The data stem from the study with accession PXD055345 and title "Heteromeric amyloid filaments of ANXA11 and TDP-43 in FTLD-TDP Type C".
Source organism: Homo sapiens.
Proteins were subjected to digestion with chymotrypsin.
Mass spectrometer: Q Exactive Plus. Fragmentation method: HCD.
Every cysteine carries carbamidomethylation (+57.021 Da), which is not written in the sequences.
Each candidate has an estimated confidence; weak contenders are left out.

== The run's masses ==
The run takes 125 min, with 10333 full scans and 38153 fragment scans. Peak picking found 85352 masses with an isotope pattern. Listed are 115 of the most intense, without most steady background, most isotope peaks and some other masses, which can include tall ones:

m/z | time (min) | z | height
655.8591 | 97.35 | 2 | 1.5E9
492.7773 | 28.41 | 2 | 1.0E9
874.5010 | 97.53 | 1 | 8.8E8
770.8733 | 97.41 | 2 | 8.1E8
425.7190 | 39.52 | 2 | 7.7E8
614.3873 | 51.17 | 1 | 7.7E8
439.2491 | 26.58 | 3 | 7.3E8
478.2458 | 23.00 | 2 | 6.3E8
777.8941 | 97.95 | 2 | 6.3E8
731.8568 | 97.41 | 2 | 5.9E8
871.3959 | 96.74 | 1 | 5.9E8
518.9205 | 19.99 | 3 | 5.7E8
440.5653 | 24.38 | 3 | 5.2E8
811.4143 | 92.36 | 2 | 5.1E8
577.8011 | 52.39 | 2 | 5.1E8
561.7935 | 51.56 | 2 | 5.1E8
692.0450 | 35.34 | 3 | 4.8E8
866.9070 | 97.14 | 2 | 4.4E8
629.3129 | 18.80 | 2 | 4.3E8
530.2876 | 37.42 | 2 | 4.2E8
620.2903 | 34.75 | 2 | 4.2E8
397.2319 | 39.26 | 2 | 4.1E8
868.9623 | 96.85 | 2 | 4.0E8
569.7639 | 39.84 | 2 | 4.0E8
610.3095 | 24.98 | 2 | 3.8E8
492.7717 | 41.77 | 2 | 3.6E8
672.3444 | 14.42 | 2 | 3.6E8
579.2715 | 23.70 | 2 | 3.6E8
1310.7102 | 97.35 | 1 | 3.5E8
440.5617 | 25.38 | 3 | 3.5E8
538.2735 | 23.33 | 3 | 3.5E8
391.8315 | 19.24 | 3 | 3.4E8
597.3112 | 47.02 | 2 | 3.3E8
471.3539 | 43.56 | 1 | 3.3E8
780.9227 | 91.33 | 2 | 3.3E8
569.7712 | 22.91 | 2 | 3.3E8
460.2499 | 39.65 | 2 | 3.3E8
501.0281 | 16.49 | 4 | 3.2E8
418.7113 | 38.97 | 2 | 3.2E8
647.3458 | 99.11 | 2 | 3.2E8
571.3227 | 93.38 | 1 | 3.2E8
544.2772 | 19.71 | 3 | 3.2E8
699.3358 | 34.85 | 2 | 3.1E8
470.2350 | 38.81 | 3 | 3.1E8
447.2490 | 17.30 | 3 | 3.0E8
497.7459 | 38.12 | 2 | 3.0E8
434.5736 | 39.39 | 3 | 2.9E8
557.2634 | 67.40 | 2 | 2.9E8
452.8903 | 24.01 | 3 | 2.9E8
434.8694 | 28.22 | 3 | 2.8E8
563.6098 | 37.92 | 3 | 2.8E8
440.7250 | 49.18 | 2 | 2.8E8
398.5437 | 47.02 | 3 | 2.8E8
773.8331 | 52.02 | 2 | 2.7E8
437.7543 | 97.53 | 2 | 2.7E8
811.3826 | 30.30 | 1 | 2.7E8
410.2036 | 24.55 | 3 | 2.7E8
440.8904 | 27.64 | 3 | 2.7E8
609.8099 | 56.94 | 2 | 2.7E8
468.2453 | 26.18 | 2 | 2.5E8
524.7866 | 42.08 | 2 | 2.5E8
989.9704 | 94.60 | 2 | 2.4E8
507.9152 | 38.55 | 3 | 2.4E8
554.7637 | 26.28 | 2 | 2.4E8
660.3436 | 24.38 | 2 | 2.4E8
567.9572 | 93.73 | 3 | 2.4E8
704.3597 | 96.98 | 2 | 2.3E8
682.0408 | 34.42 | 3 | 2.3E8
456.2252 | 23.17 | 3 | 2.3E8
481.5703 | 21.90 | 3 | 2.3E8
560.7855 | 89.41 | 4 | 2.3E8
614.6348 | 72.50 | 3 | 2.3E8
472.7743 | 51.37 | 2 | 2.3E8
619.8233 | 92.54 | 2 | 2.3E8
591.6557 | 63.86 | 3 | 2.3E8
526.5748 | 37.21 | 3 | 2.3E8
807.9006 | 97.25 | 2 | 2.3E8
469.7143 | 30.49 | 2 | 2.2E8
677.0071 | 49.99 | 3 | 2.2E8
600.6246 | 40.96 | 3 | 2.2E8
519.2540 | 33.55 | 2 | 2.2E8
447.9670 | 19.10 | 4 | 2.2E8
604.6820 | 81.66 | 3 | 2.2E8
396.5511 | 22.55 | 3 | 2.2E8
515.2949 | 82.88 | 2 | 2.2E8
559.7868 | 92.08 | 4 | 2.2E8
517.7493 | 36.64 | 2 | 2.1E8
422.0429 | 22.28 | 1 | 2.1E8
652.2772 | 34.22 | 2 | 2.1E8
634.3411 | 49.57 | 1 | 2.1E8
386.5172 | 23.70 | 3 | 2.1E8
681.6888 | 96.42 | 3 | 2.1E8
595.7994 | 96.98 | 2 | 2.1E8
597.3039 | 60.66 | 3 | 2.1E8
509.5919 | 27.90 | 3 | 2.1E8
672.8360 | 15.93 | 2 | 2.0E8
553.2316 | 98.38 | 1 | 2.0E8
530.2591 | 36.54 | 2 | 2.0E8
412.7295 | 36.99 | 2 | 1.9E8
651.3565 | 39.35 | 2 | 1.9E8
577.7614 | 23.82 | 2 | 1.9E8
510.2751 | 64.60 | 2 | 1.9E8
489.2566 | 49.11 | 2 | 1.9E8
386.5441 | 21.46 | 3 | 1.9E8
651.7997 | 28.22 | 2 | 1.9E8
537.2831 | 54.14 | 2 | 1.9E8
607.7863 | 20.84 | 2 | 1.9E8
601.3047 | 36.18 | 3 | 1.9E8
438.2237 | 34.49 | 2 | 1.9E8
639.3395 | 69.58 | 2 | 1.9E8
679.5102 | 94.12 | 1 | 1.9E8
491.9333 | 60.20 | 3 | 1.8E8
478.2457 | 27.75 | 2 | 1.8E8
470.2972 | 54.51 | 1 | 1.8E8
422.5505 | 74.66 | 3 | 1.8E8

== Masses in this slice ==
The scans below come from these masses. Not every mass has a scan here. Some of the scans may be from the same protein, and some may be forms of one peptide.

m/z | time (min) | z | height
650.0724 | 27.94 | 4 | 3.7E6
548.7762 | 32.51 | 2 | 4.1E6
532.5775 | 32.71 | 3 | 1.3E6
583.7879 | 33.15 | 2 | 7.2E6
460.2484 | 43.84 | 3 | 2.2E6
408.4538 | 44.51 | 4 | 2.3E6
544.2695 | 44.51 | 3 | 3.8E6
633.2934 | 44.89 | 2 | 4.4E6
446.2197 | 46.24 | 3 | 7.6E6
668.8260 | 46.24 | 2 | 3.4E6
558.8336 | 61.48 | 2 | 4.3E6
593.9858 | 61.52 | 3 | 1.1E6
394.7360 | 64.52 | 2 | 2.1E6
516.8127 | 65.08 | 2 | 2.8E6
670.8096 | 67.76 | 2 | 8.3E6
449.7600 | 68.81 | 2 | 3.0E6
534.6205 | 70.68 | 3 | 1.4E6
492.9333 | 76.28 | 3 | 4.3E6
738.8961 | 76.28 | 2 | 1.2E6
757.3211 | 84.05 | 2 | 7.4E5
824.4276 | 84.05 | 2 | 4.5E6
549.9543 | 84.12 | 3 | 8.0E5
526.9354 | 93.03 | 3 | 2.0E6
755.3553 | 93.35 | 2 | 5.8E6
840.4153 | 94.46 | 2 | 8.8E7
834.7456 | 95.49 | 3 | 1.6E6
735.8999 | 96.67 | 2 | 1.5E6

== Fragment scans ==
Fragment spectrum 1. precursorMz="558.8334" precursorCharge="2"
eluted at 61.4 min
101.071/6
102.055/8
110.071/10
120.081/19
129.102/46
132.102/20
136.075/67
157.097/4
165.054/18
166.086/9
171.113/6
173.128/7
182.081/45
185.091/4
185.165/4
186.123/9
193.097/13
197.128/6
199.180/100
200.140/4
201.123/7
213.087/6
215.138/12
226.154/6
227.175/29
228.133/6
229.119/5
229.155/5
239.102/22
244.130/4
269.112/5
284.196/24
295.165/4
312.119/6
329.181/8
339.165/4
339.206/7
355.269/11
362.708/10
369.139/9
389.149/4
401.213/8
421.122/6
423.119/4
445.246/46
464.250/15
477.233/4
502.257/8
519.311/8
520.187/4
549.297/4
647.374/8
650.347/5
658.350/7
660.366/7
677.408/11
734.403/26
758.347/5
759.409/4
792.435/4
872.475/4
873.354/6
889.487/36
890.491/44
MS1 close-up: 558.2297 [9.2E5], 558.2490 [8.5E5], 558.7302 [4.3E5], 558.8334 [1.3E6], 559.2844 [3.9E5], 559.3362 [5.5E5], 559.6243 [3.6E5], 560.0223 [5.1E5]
Peak annotations:
132.102 y1 +L
519.311 y5
647.374 y7 +GA
734.403 y8 +S
890.491 y10 +GV
227.175 b2 +LI
284.196 b3 +G
215.138 y2-H2O
872.475 y10-H2O
199.180 a2
244.130 int GVS
Candidates, best first:
1. LIGVSGAGKTTL - almost certain, 99%
Source protein: Cytoplasmic dynein 1 heavy chain 1 (DYNC1H1, Q14204)

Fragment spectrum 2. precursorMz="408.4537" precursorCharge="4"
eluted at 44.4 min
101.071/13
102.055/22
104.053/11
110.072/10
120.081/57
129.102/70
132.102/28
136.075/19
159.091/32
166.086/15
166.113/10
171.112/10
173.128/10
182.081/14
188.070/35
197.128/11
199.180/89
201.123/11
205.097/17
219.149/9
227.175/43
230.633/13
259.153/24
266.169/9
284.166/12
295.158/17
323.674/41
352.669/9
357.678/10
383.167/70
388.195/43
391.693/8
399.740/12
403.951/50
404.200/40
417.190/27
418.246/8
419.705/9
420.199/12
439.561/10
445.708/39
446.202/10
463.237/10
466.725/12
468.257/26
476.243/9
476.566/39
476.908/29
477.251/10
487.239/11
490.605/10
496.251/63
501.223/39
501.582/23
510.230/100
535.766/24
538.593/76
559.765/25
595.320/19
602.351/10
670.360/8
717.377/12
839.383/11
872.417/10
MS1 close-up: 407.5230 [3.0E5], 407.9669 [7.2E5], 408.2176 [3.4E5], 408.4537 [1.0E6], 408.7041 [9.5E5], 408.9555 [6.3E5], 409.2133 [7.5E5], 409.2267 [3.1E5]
Peak annotations:
205.097 y1 +W
259.153 y3²⁺ +RR
323.674 y4²⁺ +E
388.195 y5²⁺ +E
445.708 y6²⁺ +D
510.230 y7²⁺ +E
559.765 y8²⁺ +V
463.237 y10³⁺ +RL
501.582 y11³⁺ +D
476.243 b11³⁺
501.223 y7-H2O²⁺
383.167 b3-NH3
496.251 b4-NH3
595.320 b5-NH3
839.383 b7-NH3
419.705 b7-H2O²⁺
420.199 b7-NH3²⁺
101.071 a1
403.951 precursor-H2O⁴⁺
404.200 precursor-NH3⁴⁺
102.055 E immonium
159.091 W immonium
Candidates, best first:
1. QDRLVEDEERRW - almost certain, 99%
Source protein: Cytoplasmic dynein 1 heavy chain 1 (DYNC1H1, Q14204)

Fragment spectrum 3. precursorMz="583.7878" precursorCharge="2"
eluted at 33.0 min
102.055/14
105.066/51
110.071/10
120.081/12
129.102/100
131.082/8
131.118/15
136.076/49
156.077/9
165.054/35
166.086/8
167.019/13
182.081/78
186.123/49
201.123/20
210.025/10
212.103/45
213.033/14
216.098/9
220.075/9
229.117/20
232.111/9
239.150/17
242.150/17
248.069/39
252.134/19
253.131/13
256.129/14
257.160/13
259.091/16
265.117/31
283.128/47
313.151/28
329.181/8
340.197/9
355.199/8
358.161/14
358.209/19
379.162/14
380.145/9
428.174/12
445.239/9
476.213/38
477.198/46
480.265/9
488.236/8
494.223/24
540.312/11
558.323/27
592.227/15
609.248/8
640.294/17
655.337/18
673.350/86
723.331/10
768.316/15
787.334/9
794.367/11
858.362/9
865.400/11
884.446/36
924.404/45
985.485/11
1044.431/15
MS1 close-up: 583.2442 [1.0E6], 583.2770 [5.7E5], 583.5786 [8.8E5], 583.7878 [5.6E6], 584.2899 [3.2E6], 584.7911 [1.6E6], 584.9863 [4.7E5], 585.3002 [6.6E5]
Peak annotations:
182.081 y1 +Y
283.128 y2 +T
494.223 y4 +PN
609.248 y5 +D
186.123 b2 +GK
257.160 b3 +A
358.209 b4 +T
445.239 b5 +S
558.323 b6 +I
673.350 b7 +D
884.446 b9 +PN
985.485 b10 +T
265.117 y2-H2O
379.162 y3-H2O
380.145 y3-NH3
476.213 y4-H2O
477.198 y4-NH3
592.227 y5-NH3
239.150 b3-H2O
340.197 b4-H2O
540.312 b6-H2O
655.337 b7-H2O
201.123 int SI
212.103 int PN
216.098 int NT
229.117 int ID
313.151 int PNT
428.174 int DPNT
136.076 Y immonium
Candidates, best first:
1. GKATSIDPNTY - almost certain, 99%
Source protein: Cytoplasmic dynein 1 heavy chain 1 (DYNC1H1, Q14204)

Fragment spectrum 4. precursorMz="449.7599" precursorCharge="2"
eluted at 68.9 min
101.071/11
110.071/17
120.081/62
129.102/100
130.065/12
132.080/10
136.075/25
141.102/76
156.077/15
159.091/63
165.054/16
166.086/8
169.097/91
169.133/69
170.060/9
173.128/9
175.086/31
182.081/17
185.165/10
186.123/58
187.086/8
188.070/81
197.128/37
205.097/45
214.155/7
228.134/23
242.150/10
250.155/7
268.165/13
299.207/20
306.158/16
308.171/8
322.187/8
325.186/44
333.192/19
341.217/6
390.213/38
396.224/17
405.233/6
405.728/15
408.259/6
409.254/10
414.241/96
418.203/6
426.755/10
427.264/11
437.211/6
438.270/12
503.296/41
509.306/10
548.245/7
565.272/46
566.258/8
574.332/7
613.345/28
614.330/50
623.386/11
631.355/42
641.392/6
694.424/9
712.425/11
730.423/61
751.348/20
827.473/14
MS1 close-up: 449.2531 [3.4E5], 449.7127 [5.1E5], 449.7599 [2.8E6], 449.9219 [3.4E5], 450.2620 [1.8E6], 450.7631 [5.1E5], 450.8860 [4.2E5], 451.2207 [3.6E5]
Peak annotations:
205.097 y1 +W
333.192 y2 +K
390.213 y3 +G
503.296 y4 +L
631.355 y5 +Q
730.423 y6 +V
827.473 y7 +P
414.241 y7²⁺
169.097 b2 +AP
268.165 b3 +V
396.224 b4 +Q
509.306 b5 +L
694.424 b7 +GK
187.086 y1-H2O
614.330 y5-NH3
405.728 y7-NH3²⁺
250.155 b3-H2O
141.102 a2
169.133 int PV-CO
186.123 int GK
197.128 int PV
214.155 int QL-CO
228.134 int VQ
242.150 int QL
299.207 int LGK
325.186 int PVQ
341.217 int VQL
427.264 int QLGK
438.270 int PVQL
623.386 int PVQLGK
101.071 Q immonium
159.091 W immonium
Candidates, best first:
1. APVQLGKW - almost certain, 99%
Source protein: Cytoplasmic dynein 1 heavy chain 1 (DYNC1H1, Q14204)

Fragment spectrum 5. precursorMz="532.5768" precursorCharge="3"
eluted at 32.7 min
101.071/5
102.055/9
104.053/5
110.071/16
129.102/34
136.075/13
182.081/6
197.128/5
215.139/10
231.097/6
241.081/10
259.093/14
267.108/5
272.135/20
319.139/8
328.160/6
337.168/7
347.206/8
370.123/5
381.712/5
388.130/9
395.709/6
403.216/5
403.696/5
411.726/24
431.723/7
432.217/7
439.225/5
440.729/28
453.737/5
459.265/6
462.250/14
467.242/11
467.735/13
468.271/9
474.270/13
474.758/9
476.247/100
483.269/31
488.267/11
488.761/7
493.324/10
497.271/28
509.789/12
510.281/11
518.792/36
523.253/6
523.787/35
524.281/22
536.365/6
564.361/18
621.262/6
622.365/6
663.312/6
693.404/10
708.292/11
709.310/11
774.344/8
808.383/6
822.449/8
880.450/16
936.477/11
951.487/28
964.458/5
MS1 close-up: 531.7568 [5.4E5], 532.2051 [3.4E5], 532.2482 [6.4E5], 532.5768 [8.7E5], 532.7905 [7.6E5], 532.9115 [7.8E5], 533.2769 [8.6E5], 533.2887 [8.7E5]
Peak annotations:
182.081 y1 +Y
319.139 y2 +H
621.262 y5 +SQS
708.292 y6 +S
774.344 b6
101.071 Q immonium
102.055 E immonium
110.071 H immonium
136.075 Y immonium
Candidates, best first:
1. KLCDEQLSSQSHY isolated at M+1 - highly likely, 90%
Source protein: Cytoplasmic dynein 1 heavy chain 1 (DYNC1H1, Q14204)

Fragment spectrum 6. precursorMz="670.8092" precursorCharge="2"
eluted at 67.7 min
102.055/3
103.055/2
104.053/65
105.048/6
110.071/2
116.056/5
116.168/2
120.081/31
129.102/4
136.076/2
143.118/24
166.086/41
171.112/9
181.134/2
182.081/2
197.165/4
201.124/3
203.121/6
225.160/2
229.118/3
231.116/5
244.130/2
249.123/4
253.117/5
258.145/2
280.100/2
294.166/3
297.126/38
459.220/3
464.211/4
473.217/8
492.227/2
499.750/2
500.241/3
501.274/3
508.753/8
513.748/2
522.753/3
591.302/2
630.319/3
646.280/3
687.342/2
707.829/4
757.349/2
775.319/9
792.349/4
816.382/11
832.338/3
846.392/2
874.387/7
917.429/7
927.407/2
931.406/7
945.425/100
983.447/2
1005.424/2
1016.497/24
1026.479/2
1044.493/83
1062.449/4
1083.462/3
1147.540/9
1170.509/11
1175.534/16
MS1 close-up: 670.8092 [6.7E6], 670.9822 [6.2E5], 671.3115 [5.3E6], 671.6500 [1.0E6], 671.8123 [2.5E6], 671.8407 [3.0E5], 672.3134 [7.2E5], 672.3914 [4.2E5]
Peak annotations:
166.086 y1 +F
297.126 y2 +M
1170.509 y10
171.112 b2 +GI
258.145 b3 +S
501.274 b5 +SR
630.319 b6 +E
687.342 b7 +G
816.382 b8 +E
945.425 b9 +E
473.217 b9²⁺
1044.493 b10 +V
522.753 b10²⁺
1175.534 b11 +M
927.407 b9-H2O
464.211 b9-H2O²⁺
1026.479 b10-H2O
513.748 b10-H2O²⁺
143.118 a2
917.429 a9
1016.497 a10
1147.540 a11
201.124 int IS
203.121 int VM-CO
229.118 int EV
231.116 int VM
102.055 E immonium
104.053 M immonium
120.081 F immonium
Candidates, best first:
1. GISSREGEEVMF - almost certain, 99%
Source protein: Cytoplasmic dynein 1 heavy chain 1 (DYNC1H1, Q14204)

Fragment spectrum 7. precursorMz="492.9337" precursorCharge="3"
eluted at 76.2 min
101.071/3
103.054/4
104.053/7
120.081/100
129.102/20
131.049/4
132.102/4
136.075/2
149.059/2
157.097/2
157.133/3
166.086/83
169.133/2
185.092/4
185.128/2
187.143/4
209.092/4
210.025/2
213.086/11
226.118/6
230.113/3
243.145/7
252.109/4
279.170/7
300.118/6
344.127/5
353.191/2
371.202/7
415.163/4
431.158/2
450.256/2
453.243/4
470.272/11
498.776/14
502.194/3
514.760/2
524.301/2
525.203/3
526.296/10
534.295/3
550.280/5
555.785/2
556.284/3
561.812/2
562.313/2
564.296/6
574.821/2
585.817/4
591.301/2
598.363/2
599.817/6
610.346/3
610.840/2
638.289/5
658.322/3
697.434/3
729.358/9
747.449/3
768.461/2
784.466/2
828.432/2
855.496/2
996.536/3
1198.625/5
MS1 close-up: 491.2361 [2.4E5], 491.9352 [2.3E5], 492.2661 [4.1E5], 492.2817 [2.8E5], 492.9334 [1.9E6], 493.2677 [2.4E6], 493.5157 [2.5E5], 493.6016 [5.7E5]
Peak annotations:
166.086 y1 +F
279.170 y2 +I
243.145 b2 +NK
371.202 b3 +Q
470.272 b4 +V
598.363 b5 +K
697.434 b6 +V
784.466 b7 +S
996.536 b9 +PD
498.776 b9²⁺
564.296 b10²⁺ +M
1198.625 b11 +A
599.817 b11²⁺
226.118 b2-NH3
353.191 b3-H2O
453.243 b4-NH3
555.785 b10-NH3²⁺
591.301 b11-NH3²⁺
157.097 int SP-CO
157.133 int AI-CO
185.092 int SP
185.128 int AI
213.086 int PD
300.118 int SPD
344.127 int PDM
415.163 int PDMA
431.158 int SPDM
101.071 Q immonium
104.053 M immonium
120.081 F immonium
Candidates, best first:
1. NKQVKVSPDMAIF - almost certain, 99%
Source protein: Cytoplasmic dynein 1 heavy chain 1 (DYNC1H1, Q14204)

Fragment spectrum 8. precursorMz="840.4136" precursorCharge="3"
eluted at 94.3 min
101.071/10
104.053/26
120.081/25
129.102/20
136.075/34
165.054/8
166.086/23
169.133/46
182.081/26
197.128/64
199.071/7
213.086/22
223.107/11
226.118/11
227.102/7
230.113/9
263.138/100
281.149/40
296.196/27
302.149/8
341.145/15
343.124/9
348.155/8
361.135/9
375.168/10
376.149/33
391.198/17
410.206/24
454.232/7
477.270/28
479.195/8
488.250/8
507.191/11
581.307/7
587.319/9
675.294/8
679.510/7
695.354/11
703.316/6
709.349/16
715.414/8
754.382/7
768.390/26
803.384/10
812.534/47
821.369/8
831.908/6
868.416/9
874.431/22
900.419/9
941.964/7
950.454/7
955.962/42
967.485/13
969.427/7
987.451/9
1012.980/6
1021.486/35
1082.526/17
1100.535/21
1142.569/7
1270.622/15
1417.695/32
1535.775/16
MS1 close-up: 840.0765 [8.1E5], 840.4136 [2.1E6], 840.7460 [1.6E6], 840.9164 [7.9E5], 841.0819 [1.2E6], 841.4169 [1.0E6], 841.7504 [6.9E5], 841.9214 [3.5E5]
Peak annotations:
182.081 y1 +Y
281.149 y2 +V
477.270 y4 +PV
1082.526 y9
821.369 b7
1535.775 b13
768.390 b13²⁺
874.431 b15²⁺ +PD
955.962 b16²⁺ +Y
1021.486 b17²⁺ +M
263.138 y2-H2O
675.294 b6-NH3
296.196 int PVV
375.168 int PNY
376.149 int PDY
391.198 int NYI
488.250 int PNYI
507.191 int PDYM
587.319 int PNYIV
104.053 M immonium
136.075 Y immonium
Candidates, best first:
1. TSKM(+15.99)DLEKPNYIVPDYMPVVY isolated at M+1 - highly likely, 90%
Source protein: Cytoplasmic dynein 1 heavy chain 1 (DYNC1H1, Q14204)

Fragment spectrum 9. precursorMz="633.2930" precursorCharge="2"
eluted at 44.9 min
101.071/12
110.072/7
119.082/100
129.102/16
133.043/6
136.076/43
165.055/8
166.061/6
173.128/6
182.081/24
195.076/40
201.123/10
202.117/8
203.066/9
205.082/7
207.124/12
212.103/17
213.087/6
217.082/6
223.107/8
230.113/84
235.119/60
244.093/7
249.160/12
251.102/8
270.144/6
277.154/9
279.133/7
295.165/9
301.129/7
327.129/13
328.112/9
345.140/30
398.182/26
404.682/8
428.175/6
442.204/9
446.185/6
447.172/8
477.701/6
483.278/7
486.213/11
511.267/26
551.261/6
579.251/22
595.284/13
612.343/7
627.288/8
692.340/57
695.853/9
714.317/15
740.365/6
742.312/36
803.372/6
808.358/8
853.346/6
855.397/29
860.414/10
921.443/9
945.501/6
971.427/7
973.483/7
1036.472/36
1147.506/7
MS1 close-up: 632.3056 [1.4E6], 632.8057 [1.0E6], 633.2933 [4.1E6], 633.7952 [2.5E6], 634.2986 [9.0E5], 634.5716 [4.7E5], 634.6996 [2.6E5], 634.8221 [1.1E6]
Peak annotations:
182.081 y1 +Y
295.165 y2 +I
595.284 y4 +HY
692.340 y5 +P
921.443 y7 +TQ
1036.472 y8 +D
230.113 b2 +TQ
345.140 b3 +D
446.185 b4 +T
808.358 b7 +QPH
404.682 b7²⁺
971.427 b8 +Y
486.213 b8²⁺
277.154 y2-H2O
803.372 y6-NH3
1147.506 y9-NH3
212.103 b2-H2O
213.087 b2-NH3
327.129 b3-H2O
328.112 b3-NH3
428.175 b4-H2O
477.701 b8-NH3²⁺
202.117 a2
207.124 int PH-CO
217.082 int DT
235.119 int PH
244.093 int QD
301.129 int HY
398.182 int PHY
511.267 int PHYI
101.071 Q immonium
110.072 H immonium
136.076 Y immonium
Candidates, best first:
1. TQDTQPHYIY - almost certain, 99%
Source protein: Cytoplasmic dynein 1 heavy chain 1 (DYNC1H1, Q14204)

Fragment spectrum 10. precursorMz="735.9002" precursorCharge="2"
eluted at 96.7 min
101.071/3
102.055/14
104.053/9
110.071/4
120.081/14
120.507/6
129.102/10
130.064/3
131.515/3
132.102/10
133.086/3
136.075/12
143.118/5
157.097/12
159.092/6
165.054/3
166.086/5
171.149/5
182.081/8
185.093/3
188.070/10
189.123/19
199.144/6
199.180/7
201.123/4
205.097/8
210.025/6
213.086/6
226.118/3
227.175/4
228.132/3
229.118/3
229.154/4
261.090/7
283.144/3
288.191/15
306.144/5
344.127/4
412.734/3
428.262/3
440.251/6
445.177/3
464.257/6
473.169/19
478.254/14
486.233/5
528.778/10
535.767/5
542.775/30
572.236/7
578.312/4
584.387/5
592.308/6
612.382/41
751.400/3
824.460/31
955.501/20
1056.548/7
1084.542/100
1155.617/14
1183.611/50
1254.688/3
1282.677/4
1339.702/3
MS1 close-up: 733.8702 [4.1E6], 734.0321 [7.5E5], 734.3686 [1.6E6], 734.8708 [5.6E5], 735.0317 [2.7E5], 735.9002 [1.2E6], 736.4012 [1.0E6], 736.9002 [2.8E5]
Peak annotations:
132.102 y1 +L
189.123 y2 +G
288.191 y3 +V
428.262 b4
612.382 b6 +AL
824.460 b8 +PD
412.734 b8²⁺
955.501 b9 +M
478.254 b9²⁺
1084.542 b10 +E
542.775 b10²⁺
1183.611 b11 +V
592.308 b11²⁺
1282.677 b12 +V
1339.702 b13 +G
584.387 a6
1056.548 a10
1155.617 a11
1254.688 a12
129.102 int VG-CO
157.097 int VG
171.149 int VV-CO
185.093 int PD-CO
199.144 int VV
201.123 int EV-CO
213.086 int PD
229.118 int EV
261.090 int ME
344.127 int PDM
473.169 int PDME
572.236 int PDMEV
102.055 E immonium
104.053 M immonium
Candidates, best first:
1. SALRALPDMEVVGL - almost certain, 99%
Source protein: Cytoplasmic dynein 1 heavy chain 1 (DYNC1H1, Q14204)

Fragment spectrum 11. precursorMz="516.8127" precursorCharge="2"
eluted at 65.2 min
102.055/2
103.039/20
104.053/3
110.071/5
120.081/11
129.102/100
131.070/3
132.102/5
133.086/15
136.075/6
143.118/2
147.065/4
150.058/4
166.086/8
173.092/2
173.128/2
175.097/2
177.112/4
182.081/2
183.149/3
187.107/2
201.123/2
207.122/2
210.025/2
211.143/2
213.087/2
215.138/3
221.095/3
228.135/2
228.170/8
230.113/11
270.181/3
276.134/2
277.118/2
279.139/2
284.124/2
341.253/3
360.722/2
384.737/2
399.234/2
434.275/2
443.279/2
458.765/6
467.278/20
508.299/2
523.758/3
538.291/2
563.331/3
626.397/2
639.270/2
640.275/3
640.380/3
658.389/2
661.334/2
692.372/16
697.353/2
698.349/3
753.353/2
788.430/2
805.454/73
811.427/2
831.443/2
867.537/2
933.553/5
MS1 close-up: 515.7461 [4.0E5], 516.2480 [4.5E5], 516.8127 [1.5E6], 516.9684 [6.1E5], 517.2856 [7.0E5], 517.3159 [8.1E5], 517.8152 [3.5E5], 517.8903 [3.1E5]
Peak annotations:
166.086 y1 +F
563.331 y4 +RIQ
692.372 y5 +E
805.454 y6 +L
933.553 y7 +K
467.278 y7²⁺
228.170 b2 +VK
341.253 b3 +L
626.397 b5 +ER
867.537 b7 +IQ
434.275 b7²⁺
276.134 y2-H2O
277.118 y2-NH3
788.430 y6-NH3
458.765 y7-NH3²⁺
211.143 b2-NH3
508.299 precursor-NH3²⁺
399.234 int LER
102.055 E immonium
120.081 F immonium
Candidates, best first:
1. VKLERIQF - almost certain, 99%
Source protein: Cytoplasmic dynein 1 heavy chain 1 (DYNC1H1, Q14204)

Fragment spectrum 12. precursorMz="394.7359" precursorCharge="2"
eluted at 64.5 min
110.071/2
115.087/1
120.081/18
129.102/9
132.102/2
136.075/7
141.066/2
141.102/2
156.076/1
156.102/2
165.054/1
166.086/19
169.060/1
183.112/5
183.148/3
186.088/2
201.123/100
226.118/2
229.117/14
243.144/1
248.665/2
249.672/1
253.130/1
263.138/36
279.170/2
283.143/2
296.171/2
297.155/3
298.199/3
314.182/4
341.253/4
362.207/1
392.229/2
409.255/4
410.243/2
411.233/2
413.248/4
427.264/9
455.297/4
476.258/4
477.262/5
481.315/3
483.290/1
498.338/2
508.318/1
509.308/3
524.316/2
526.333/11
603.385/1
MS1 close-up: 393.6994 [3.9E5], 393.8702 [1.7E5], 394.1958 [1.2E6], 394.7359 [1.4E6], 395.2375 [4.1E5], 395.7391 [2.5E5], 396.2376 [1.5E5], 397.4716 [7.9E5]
Peak annotations:
166.086 y1 +F
263.138 y2 +P
362.207 y3 +V
603.385 y5 +KI
186.088 b2 +AN
314.182 b3 +K
427.264 b4 +I
526.333 b5 +V
169.060 b2-NH3
296.171 b3-H2O
297.155 b3-NH3
409.255 b4-H2O
410.243 b4-NH3
508.318 b5-H2O
509.308 b5-NH3
498.338 a5
341.253 int KIV
455.297 int NKIV
120.081 F immonium
Candidates, best first:
1. ANKIVPF - almost certain, 98%
Source protein: Cytoplasmic dynein 1 heavy chain 1 (DYNC1H1, Q14204)

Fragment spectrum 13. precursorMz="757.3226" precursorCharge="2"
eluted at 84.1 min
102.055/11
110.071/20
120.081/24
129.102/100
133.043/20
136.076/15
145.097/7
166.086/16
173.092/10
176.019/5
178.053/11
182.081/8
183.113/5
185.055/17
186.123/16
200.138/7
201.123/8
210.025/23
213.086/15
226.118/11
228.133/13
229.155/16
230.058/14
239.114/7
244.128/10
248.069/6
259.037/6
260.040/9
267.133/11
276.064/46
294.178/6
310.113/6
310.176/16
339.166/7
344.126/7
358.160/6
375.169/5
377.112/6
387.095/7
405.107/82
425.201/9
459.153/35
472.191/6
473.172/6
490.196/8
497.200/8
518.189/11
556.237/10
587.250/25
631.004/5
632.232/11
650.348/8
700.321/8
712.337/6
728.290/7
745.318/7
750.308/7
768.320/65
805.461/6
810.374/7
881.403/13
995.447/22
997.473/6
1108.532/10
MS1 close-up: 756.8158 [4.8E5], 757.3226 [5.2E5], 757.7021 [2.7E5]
Peak annotations:
182.081 y1 +Y
310.176 y2 +K
425.201 y3 +D
556.237 y4 +M
768.320 y6 +PD
881.403 y7 +L
995.447 y8 +N
1108.532 y9 +I
276.064 b2 +CD
405.107 b3 +E
518.189 b4 +I
632.232 b5 +N
745.318 b6 +L
750.308 y6-H2O
387.095 b3-H2O
728.290 b6-NH3
133.043 a1
248.069 a2
377.112 a3
490.196 a4
344.126 int PDM
358.160 int DEI
375.169 int MDK
459.153 int PDMD
587.250 int PDMDK
102.055 E immonium
136.076 Y immonium
Candidates, best first:
1. CDEINLPDMDKY isolated at M+1 - almost certain, 99%
Source protein: Cytoplasmic dynein 1 heavy chain 1 (DYNC1H1, Q14204)

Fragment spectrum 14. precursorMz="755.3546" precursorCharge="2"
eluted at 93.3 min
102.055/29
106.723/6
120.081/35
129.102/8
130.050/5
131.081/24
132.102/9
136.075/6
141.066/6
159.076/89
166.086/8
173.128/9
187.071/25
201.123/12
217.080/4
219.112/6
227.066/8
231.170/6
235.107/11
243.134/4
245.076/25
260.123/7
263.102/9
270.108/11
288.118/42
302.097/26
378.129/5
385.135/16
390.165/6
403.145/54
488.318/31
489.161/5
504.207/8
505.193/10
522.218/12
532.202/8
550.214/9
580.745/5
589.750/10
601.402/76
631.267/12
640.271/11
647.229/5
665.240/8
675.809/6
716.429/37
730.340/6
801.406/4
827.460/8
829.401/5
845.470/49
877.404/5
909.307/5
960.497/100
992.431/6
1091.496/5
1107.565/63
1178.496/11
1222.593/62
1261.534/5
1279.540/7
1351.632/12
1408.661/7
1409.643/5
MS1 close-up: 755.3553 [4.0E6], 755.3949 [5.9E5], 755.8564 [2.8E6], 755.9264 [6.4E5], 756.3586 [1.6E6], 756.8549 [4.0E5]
Peak annotations:
132.102 y1 +L
231.170 y2 +V
488.318 y4 +RT
601.402 y5 +L
716.429 y6 +D
845.470 y7 +E
960.497 y8 +D
1107.565 y9 +F
1222.593 y10 +D
1351.632 y11 +E
1408.661 y12 +G
159.076 b2 +TG
288.118 b3 +E
403.145 b4 +D
550.214 b5 +F
665.240 b6 +D
909.307 b8 +ED
1178.496 b10 +LR
589.750 b10²⁺
1279.540 b11 +T
640.271 b11²⁺
827.460 y7-H2O
141.066 b2-H2O
270.108 b3-H2O
385.135 b4-H2O
532.202 b5-H2O
647.229 b6-H2O
580.745 b10-H2O²⁺
1261.534 b11-H2O
631.267 b11-H2O²⁺
131.081 a2
260.123 a3
522.218 a5
173.128 int TV-CO
187.071 int GE
201.123 int TV
217.080 int ED-CO
227.066 int ED-H2O
235.107 int DF-CO
245.076 int ED
263.102 int DF
302.097 int GED
378.129 int DFD
102.055 E immonium
120.081 F immonium
Candidates, best first:
1. TGEDFDEDLRTVL - almost certain, 99%
Source protein: Cytoplasmic dynein 1 heavy chain 1 (DYNC1H1, Q14204)

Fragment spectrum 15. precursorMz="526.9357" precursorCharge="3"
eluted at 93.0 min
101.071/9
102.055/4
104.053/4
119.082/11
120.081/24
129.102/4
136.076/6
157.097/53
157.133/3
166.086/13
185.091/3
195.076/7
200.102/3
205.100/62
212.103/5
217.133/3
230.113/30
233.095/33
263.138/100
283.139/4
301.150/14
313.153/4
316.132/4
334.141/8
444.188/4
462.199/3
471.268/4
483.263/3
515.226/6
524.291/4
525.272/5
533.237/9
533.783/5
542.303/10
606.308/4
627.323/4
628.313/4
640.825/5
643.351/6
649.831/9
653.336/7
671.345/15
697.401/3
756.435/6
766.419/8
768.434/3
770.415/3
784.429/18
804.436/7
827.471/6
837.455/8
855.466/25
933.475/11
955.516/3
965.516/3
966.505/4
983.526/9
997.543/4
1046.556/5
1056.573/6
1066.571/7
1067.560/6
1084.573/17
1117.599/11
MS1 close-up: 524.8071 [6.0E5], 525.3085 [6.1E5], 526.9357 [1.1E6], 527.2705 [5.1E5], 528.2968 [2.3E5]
Peak annotations:
166.086 y1 +F
263.138 y2 +P
804.436 y8
933.475 y9 +E
1046.556 y10 +L
1117.599 y11 +A
233.095 b2 +TM
334.141 b3 +T
462.199 b4 +Q
533.237 b5 +A
316.132 b3-H2O
444.188 b4-H2O
515.226 b5-H2O
628.313 b6-H2O
606.308 b12-H2O²⁺
649.831 b13-H2O²⁺
205.100 a2
157.097 int SP-CO
185.091 int SP
200.102 int QA
212.103 int TQ-H2O
230.113 int TQ
283.139 int TQA-H2O
301.150 int TQA
101.071 Q immonium
102.055 E immonium
104.053 M immonium
120.081 F immonium
Candidates, best first:
1. TMTQALEARLGGSPF - almost certain, 99%
Source protein: Cytoplasmic dynein 1 heavy chain 1 (DYNC1H1, Q14204)

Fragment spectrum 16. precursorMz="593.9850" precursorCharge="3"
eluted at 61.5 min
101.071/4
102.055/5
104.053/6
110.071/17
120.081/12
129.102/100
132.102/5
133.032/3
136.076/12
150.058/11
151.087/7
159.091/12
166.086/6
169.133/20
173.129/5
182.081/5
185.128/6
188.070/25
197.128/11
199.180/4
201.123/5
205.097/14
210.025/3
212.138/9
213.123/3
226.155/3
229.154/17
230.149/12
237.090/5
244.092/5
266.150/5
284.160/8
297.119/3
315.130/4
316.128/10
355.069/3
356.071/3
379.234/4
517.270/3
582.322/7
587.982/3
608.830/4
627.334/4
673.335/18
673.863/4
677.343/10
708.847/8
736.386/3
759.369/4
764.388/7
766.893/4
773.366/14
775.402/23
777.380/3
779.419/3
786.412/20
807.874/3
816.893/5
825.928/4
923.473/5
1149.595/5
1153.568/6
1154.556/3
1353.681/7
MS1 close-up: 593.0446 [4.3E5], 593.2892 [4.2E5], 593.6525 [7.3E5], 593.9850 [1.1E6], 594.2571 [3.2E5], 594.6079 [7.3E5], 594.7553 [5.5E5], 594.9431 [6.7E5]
Peak annotations:
205.097 y1 +W
786.412 y6
923.473 y7 +H
1153.568 y9 +TE
1353.681 y11 +SI
677.343 y11²⁺
775.402 y13²⁺ +PV
517.270 y13³⁺
825.928 y14²⁺ +T
230.149 b2 +KT
316.128 y2-H2O
766.893 y13-NH3²⁺
212.138 b2-H2O
213.123 b2-NH3
779.419 b14-NH3²⁺
587.982 precursor-NH3³⁺
266.150 int PVS-H2O
284.160 int PVS
582.322 int PKINE
627.334 int PVSITE
102.055 E immonium
110.071 H immonium
159.091 W immonium
Candidates, best first:
1. KTPVSITEHPKINEW isolated at M+1 - almost certain, 99%
Source protein: Cytoplasmic dynein 1 heavy chain 1 (DYNC1H1, Q14204)

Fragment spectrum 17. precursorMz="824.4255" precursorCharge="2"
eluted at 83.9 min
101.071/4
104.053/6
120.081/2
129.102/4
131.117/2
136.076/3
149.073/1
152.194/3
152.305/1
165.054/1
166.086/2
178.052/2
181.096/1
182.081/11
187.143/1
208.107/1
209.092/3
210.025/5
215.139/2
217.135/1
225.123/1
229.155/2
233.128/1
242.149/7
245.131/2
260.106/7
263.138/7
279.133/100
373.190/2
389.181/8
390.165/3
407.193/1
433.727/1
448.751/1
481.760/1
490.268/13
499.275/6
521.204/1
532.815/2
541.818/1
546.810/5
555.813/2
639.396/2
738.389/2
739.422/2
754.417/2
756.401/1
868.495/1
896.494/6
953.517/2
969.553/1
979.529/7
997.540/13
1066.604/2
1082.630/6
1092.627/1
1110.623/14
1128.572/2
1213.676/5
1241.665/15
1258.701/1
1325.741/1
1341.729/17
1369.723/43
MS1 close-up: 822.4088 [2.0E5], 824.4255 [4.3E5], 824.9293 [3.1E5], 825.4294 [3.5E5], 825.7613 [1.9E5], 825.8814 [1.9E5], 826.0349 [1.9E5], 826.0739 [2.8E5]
Peak annotations:
182.081 y1 +Y
279.133 y2 +P
407.193 y3 +Q
242.149 b2 +LQ
639.396 b5 +IQR
754.417 b6 +D
896.494 b8 +AA
448.751 b8²⁺
997.540 b9 +T
499.275 b9²⁺
1110.623 b10 +I
555.813 b10²⁺
1241.665 b11 +M
1369.723 b12 +Q
389.181 y3-H2O
390.165 y3-NH3
521.204 y4-NH3
225.123 b2-NH3
979.529 b9-H2O
490.268 b9-H2O²⁺
546.810 b10-H2O²⁺
868.495 a8
1082.630 a10
1213.676 a11
1341.729 a12
187.143 int TI-CO
215.139 int TI
217.135 int IM-CO
245.131 int IM
260.106 int MQ
373.190 int IMQ
101.071 Q immonium
104.053 M immonium
136.076 Y immonium
Candidates, best first:
1. LQIQRDAATIMQPY - almost certain, 99%
Source protein: Cytoplasmic dynein 1 heavy chain 1 (DYNC1H1, Q14204)

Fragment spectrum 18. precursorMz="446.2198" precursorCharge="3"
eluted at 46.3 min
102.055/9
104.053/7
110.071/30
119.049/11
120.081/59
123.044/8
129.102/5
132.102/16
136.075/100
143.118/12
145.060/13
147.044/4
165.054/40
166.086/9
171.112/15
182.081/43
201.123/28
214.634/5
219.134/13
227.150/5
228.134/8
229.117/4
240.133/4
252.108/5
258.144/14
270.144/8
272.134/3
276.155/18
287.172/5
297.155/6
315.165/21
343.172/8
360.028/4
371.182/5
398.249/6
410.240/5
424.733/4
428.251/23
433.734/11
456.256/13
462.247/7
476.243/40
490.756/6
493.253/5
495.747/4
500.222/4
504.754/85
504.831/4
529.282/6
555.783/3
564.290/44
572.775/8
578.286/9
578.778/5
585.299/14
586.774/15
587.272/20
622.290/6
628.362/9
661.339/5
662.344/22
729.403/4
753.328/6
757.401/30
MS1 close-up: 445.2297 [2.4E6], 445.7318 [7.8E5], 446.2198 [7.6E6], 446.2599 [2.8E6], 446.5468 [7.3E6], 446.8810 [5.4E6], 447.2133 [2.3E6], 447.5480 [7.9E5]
Peak annotations:
182.081 y1 +Y
398.249 b3 +IRQ
628.362 b5 +MV
757.401 b6 +E
476.243 b8²⁺ +HG
504.754 b9²⁺ +G
578.286 b10²⁺ +F
495.747 b9-H2O²⁺
729.403 a6
201.123 int VE-CO
229.117 int VE
252.108 int HGG
102.055 E immonium
104.053 M immonium
110.071 H immonium
120.081 F immonium
136.075 Y immonium
Candidates, best first:
1. IRQMVEHGGFY - almost certain, 99%
Source protein: Cytoplasmic dynein 1 heavy chain 1 (DYNC1H1, Q14204)
Probable second peptide in the scan: DRAIEMERGNF (3+), giving y1 166.086, b2 272.134, b3 343.172, b4 456.256, y4 493.253, b5 585.299, y5 622.290, y6 753.328

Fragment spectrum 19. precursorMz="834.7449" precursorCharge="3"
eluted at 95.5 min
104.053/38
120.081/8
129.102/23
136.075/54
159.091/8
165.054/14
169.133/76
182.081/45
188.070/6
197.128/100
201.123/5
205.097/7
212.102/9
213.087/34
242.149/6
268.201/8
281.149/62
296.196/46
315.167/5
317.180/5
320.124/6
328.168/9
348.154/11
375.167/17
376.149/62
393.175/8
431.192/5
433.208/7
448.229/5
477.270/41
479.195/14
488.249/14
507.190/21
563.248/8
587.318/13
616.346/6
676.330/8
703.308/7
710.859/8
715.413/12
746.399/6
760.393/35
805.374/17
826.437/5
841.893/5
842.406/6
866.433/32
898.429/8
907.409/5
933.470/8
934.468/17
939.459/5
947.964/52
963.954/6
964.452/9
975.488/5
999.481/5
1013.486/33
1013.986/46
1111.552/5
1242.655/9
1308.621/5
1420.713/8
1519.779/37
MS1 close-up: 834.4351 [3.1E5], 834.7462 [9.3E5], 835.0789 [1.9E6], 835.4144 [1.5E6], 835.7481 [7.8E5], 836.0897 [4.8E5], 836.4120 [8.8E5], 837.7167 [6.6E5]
Peak annotations:
182.081 y1 +Y
281.149 y2 +V
477.270 y4 +PV
317.180 b3 +TSK
563.248 b5 +MD
676.330 b6 +L
805.374 b7 +E
933.470 b8 +K
1420.713 b12
710.859 b12²⁺
1519.779 b13 +V
760.393 b13²⁺
866.433 b15²⁺ +PD
947.964 b16²⁺ +Y
1013.486 b17²⁺ +M
1111.552 b19²⁺ +PV
431.192 b4-NH3
939.459 b16-NH3²⁺
169.133 int VP-CO
197.128 int VP
212.102 int PN
213.087 int PD
296.196 int PVV
328.168 int MPV
375.167 int KMD
376.149 int PDY
488.249 int KMDL
507.190 int PDYM
587.318 int PNYIV
703.308 int PDYMPV
104.053 M immonium
136.075 Y immonium
1013.986 b17²⁺+i
Candidates, best first:
1. TSKMDLEKPNYIVPDYMPVVY - almost certain, 99%
Source protein: Cytoplasmic dynein 1 heavy chain 1 (DYNC1H1, Q14204)

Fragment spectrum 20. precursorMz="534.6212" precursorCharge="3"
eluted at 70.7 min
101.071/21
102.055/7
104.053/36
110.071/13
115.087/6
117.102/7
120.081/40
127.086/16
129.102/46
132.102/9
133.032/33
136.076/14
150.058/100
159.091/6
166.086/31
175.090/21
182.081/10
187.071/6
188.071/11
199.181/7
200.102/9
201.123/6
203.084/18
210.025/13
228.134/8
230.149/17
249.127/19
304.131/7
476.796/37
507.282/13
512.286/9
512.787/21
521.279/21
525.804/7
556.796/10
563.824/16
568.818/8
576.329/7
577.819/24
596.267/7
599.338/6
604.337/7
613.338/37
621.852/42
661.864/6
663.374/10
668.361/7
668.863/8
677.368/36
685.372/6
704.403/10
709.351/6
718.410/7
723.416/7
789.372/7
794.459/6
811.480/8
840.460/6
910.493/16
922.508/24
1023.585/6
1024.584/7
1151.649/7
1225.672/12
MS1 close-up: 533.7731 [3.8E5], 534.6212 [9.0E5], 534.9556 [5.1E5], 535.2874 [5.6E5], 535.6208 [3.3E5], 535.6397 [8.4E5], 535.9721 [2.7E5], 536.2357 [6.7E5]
Peak annotations:
150.058 y1 +M
249.127 y2 +V
203.084 b2 +AM
304.131 b3 +T
521.279 b9²⁺
577.819 b10²⁺ +I
1225.672 b11 +A
613.338 b11²⁺
677.368 b12²⁺ +Q
568.818 b10-H2O²⁺
604.337 b11-H2O²⁺
668.361 b12-H2O²⁺
175.090 a2
723.416 int PDRQLI
101.071 Q immonium
104.053 M immonium
668.863 b12-H2O²⁺+i
Candidates, best first:
1. AMTKPDRQLIAQVM - almost certain, 99%
Source protein: Cytoplasmic dynein 1 heavy chain 1 (DYNC1H1, Q14204)

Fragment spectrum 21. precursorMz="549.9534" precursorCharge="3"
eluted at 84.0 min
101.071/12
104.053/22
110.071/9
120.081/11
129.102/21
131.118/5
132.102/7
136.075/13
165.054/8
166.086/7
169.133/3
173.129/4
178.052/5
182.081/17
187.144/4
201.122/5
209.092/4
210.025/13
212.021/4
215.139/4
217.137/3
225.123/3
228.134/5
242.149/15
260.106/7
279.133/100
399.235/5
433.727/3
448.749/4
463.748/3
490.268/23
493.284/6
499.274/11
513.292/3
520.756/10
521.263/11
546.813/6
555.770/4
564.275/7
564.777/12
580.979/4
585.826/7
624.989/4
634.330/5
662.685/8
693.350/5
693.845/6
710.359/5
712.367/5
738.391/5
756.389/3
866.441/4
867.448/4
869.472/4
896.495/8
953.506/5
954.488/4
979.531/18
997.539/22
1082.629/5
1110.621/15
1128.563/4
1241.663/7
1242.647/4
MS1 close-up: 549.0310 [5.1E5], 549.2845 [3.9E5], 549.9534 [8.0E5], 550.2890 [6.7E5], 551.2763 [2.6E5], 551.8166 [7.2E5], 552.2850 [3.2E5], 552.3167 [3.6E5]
Same neutral mass as scan 17, at another charge and at about the same time. Shared peaks include that scan's b8, b8²⁺, b9, b9²⁺, b10, b11, y1 and y2.
Peak annotations:
182.081 y1 +Y
279.133 y2 +P
242.149 b2 +LQ
896.495 b8
448.749 b8²⁺
997.539 b9 +T
499.274 b9²⁺
1110.621 b10 +I
1241.663 b11 +M
225.123 b2-NH3
979.531 b9-H2O
490.268 b9-H2O²⁺
546.813 b10-H2O²⁺
1082.629 a10
187.144 int TI-CO
215.139 int TI
260.106 int MQ
101.071 Q immonium
104.053 M immonium
136.075 Y immonium
Candidates, best first:
1. LQIQRDAATIMQPY - almost certain, 99%
Source protein: Cytoplasmic dynein 1 heavy chain 1 (DYNC1H1, Q14204)

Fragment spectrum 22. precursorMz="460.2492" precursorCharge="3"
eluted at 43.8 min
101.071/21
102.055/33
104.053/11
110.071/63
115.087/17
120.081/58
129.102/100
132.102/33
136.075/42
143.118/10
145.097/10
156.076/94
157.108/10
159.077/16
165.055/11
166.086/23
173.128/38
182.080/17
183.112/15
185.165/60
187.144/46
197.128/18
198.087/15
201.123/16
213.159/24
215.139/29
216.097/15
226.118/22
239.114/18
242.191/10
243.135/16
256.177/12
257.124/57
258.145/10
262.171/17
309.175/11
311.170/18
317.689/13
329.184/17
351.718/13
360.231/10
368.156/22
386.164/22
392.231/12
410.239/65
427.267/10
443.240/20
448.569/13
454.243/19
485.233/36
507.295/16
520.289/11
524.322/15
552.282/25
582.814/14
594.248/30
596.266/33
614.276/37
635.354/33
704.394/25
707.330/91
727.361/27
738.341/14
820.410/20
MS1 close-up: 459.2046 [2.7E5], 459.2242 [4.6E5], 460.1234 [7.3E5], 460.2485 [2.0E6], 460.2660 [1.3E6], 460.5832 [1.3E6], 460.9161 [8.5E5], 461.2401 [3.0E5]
Peak annotations:
156.076 y1 +H
257.124 y2 +T
386.164 y3 +E
485.233 y4 +V
614.276 y5 +E
727.361 y6 +I
427.267 b4
524.322 b5 +P
239.114 y2-H2O
368.156 y3-H2O
596.266 y5-H2O
311.170 b3-NH3
410.239 b4-NH3
507.295 b5-NH3
635.354 b6-NH3
317.689 b6-H2O²⁺
101.071 a1
454.243 precursor-H2O³⁺
102.055 E immonium
110.071 H immonium
Candidates, best first:
1. QAKVPQIEVETH - almost certain, 99%
Source protein: Cytoplasmic dynein 1 heavy chain 1 (DYNC1H1, Q14204)

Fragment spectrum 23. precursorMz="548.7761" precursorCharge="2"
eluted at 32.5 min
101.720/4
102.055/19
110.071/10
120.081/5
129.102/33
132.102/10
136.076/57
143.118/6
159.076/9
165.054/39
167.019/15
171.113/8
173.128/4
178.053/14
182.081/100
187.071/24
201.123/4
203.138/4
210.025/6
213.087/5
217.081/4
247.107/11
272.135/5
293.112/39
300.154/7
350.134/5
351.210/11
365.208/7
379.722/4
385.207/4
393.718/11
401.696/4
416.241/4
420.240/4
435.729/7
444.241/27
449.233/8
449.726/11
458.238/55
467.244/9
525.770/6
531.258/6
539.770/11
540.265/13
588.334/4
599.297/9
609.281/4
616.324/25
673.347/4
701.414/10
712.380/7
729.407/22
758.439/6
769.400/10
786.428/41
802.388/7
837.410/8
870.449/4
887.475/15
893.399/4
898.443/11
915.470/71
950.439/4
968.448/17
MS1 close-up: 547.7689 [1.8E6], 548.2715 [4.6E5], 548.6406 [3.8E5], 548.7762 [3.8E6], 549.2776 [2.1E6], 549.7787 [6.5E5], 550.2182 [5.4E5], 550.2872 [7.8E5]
Peak annotations:
182.081 y1 +Y
837.410 y7
968.448 y8 +M
416.241 b3 +KMR
616.324 b5 +AE
729.407 b6 +L
365.208 b6²⁺
786.428 b7 +G
393.718 b7²⁺
915.470 b8 +E
458.238 b8²⁺
293.112 y2-H2O
350.134 y3-H2O
950.439 y8-H2O
599.297 b5-NH3
300.154 b5-NH3²⁺
712.380 b6-NH3
769.400 b7-NH3
385.207 b7-NH3²⁺
898.443 b8-NH3
449.233 b8-H2O²⁺
449.726 b8-NH3²⁺
701.414 a6
887.475 a8
539.770 precursor-H2O²⁺
540.265 precursor-NH3²⁺
143.118 int LG-CO
159.076 int GE-CO
171.113 int LG
187.071 int GE
102.055 E immonium
136.076 Y immonium
Candidates, best first:
1. KMRAELGEY - almost certain, 99%
Source protein: Cytoplasmic dynein 1 heavy chain 1 (DYNC1H1, Q14204)

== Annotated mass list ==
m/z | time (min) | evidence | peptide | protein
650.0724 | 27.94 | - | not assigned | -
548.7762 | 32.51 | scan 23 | KMRAELGEY | DYNC1H1
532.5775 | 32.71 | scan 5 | KLCDEQLSSQSHY isolated at M+1 | DYNC1H1
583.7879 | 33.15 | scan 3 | GKATSIDPNTY | DYNC1H1
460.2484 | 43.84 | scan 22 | QAKVPQIEVETH | DYNC1H1
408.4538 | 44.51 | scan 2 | QDRLVEDEERRW | DYNC1H1
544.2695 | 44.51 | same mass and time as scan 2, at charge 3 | QDRLVEDEERRW | DYNC1H1
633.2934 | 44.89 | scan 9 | TQDTQPHYIY | DYNC1H1
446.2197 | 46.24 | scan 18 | IRQMVEHGGFY | DYNC1H1
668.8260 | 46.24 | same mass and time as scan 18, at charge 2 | IRQMVEHGGFY | DYNC1H1
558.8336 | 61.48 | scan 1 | LIGVSGAGKTTL | DYNC1H1
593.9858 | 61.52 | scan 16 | KTPVSITEHPKINEW isolated at M+1 | DYNC1H1
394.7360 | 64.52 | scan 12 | ANKIVPF | DYNC1H1
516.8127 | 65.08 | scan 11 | VKLERIQF | DYNC1H1
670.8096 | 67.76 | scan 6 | GISSREGEEVMF | DYNC1H1
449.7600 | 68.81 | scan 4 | APVQLGKW | DYNC1H1
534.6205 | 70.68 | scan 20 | AMTKPDRQLIAQVM | DYNC1H1
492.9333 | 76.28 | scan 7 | NKQVKVSPDMAIF | DYNC1H1
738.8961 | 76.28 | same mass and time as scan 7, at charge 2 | NKQVKVSPDMAIF | DYNC1H1
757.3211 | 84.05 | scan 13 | CDEINLPDMDKY isolated at M+1 | DYNC1H1
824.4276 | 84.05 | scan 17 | LQIQRDAATIMQPY | DYNC1H1
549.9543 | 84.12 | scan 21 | LQIQRDAATIMQPY | DYNC1H1
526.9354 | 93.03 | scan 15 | TMTQALEARLGGSPF | DYNC1H1
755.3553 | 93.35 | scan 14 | TGEDFDEDLRTVL | DYNC1H1
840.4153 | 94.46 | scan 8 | TSKM(+15.99)DLEKPNYIVPDYMPVVY isolated at M+1 | DYNC1H1
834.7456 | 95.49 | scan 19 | TSKMDLEKPNYIVPDYMPVVY | DYNC1H1
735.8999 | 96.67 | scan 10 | SALRALPDMEVVGL | DYNC1H1

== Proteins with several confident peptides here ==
- Scans 1, 2, 3, 4, 5, 6, 7, 8, 9, 10, 11, 12, 13, 14, 15, 16, 17, 18, 19, 20, 21, 22 and 23: 21 peptides of Cytoplasmic dynein 1 heavy chain 1 (DYNC1H1, Q14204). These scans cover residues 1675-1701, 1728-1738, 1891-1905, 2003-2015, 2040-2053, 2066-2072, 2074-2086, 2413-2426, 2509-2517, 2549-2560, 2607-2620, 2651-2658, 2663-2674, 2683-2693, 2701-2708, 2785-2794, 2834-2845, 2935-2946, 2968-2980 and 3110-3130 of its 4646 residues.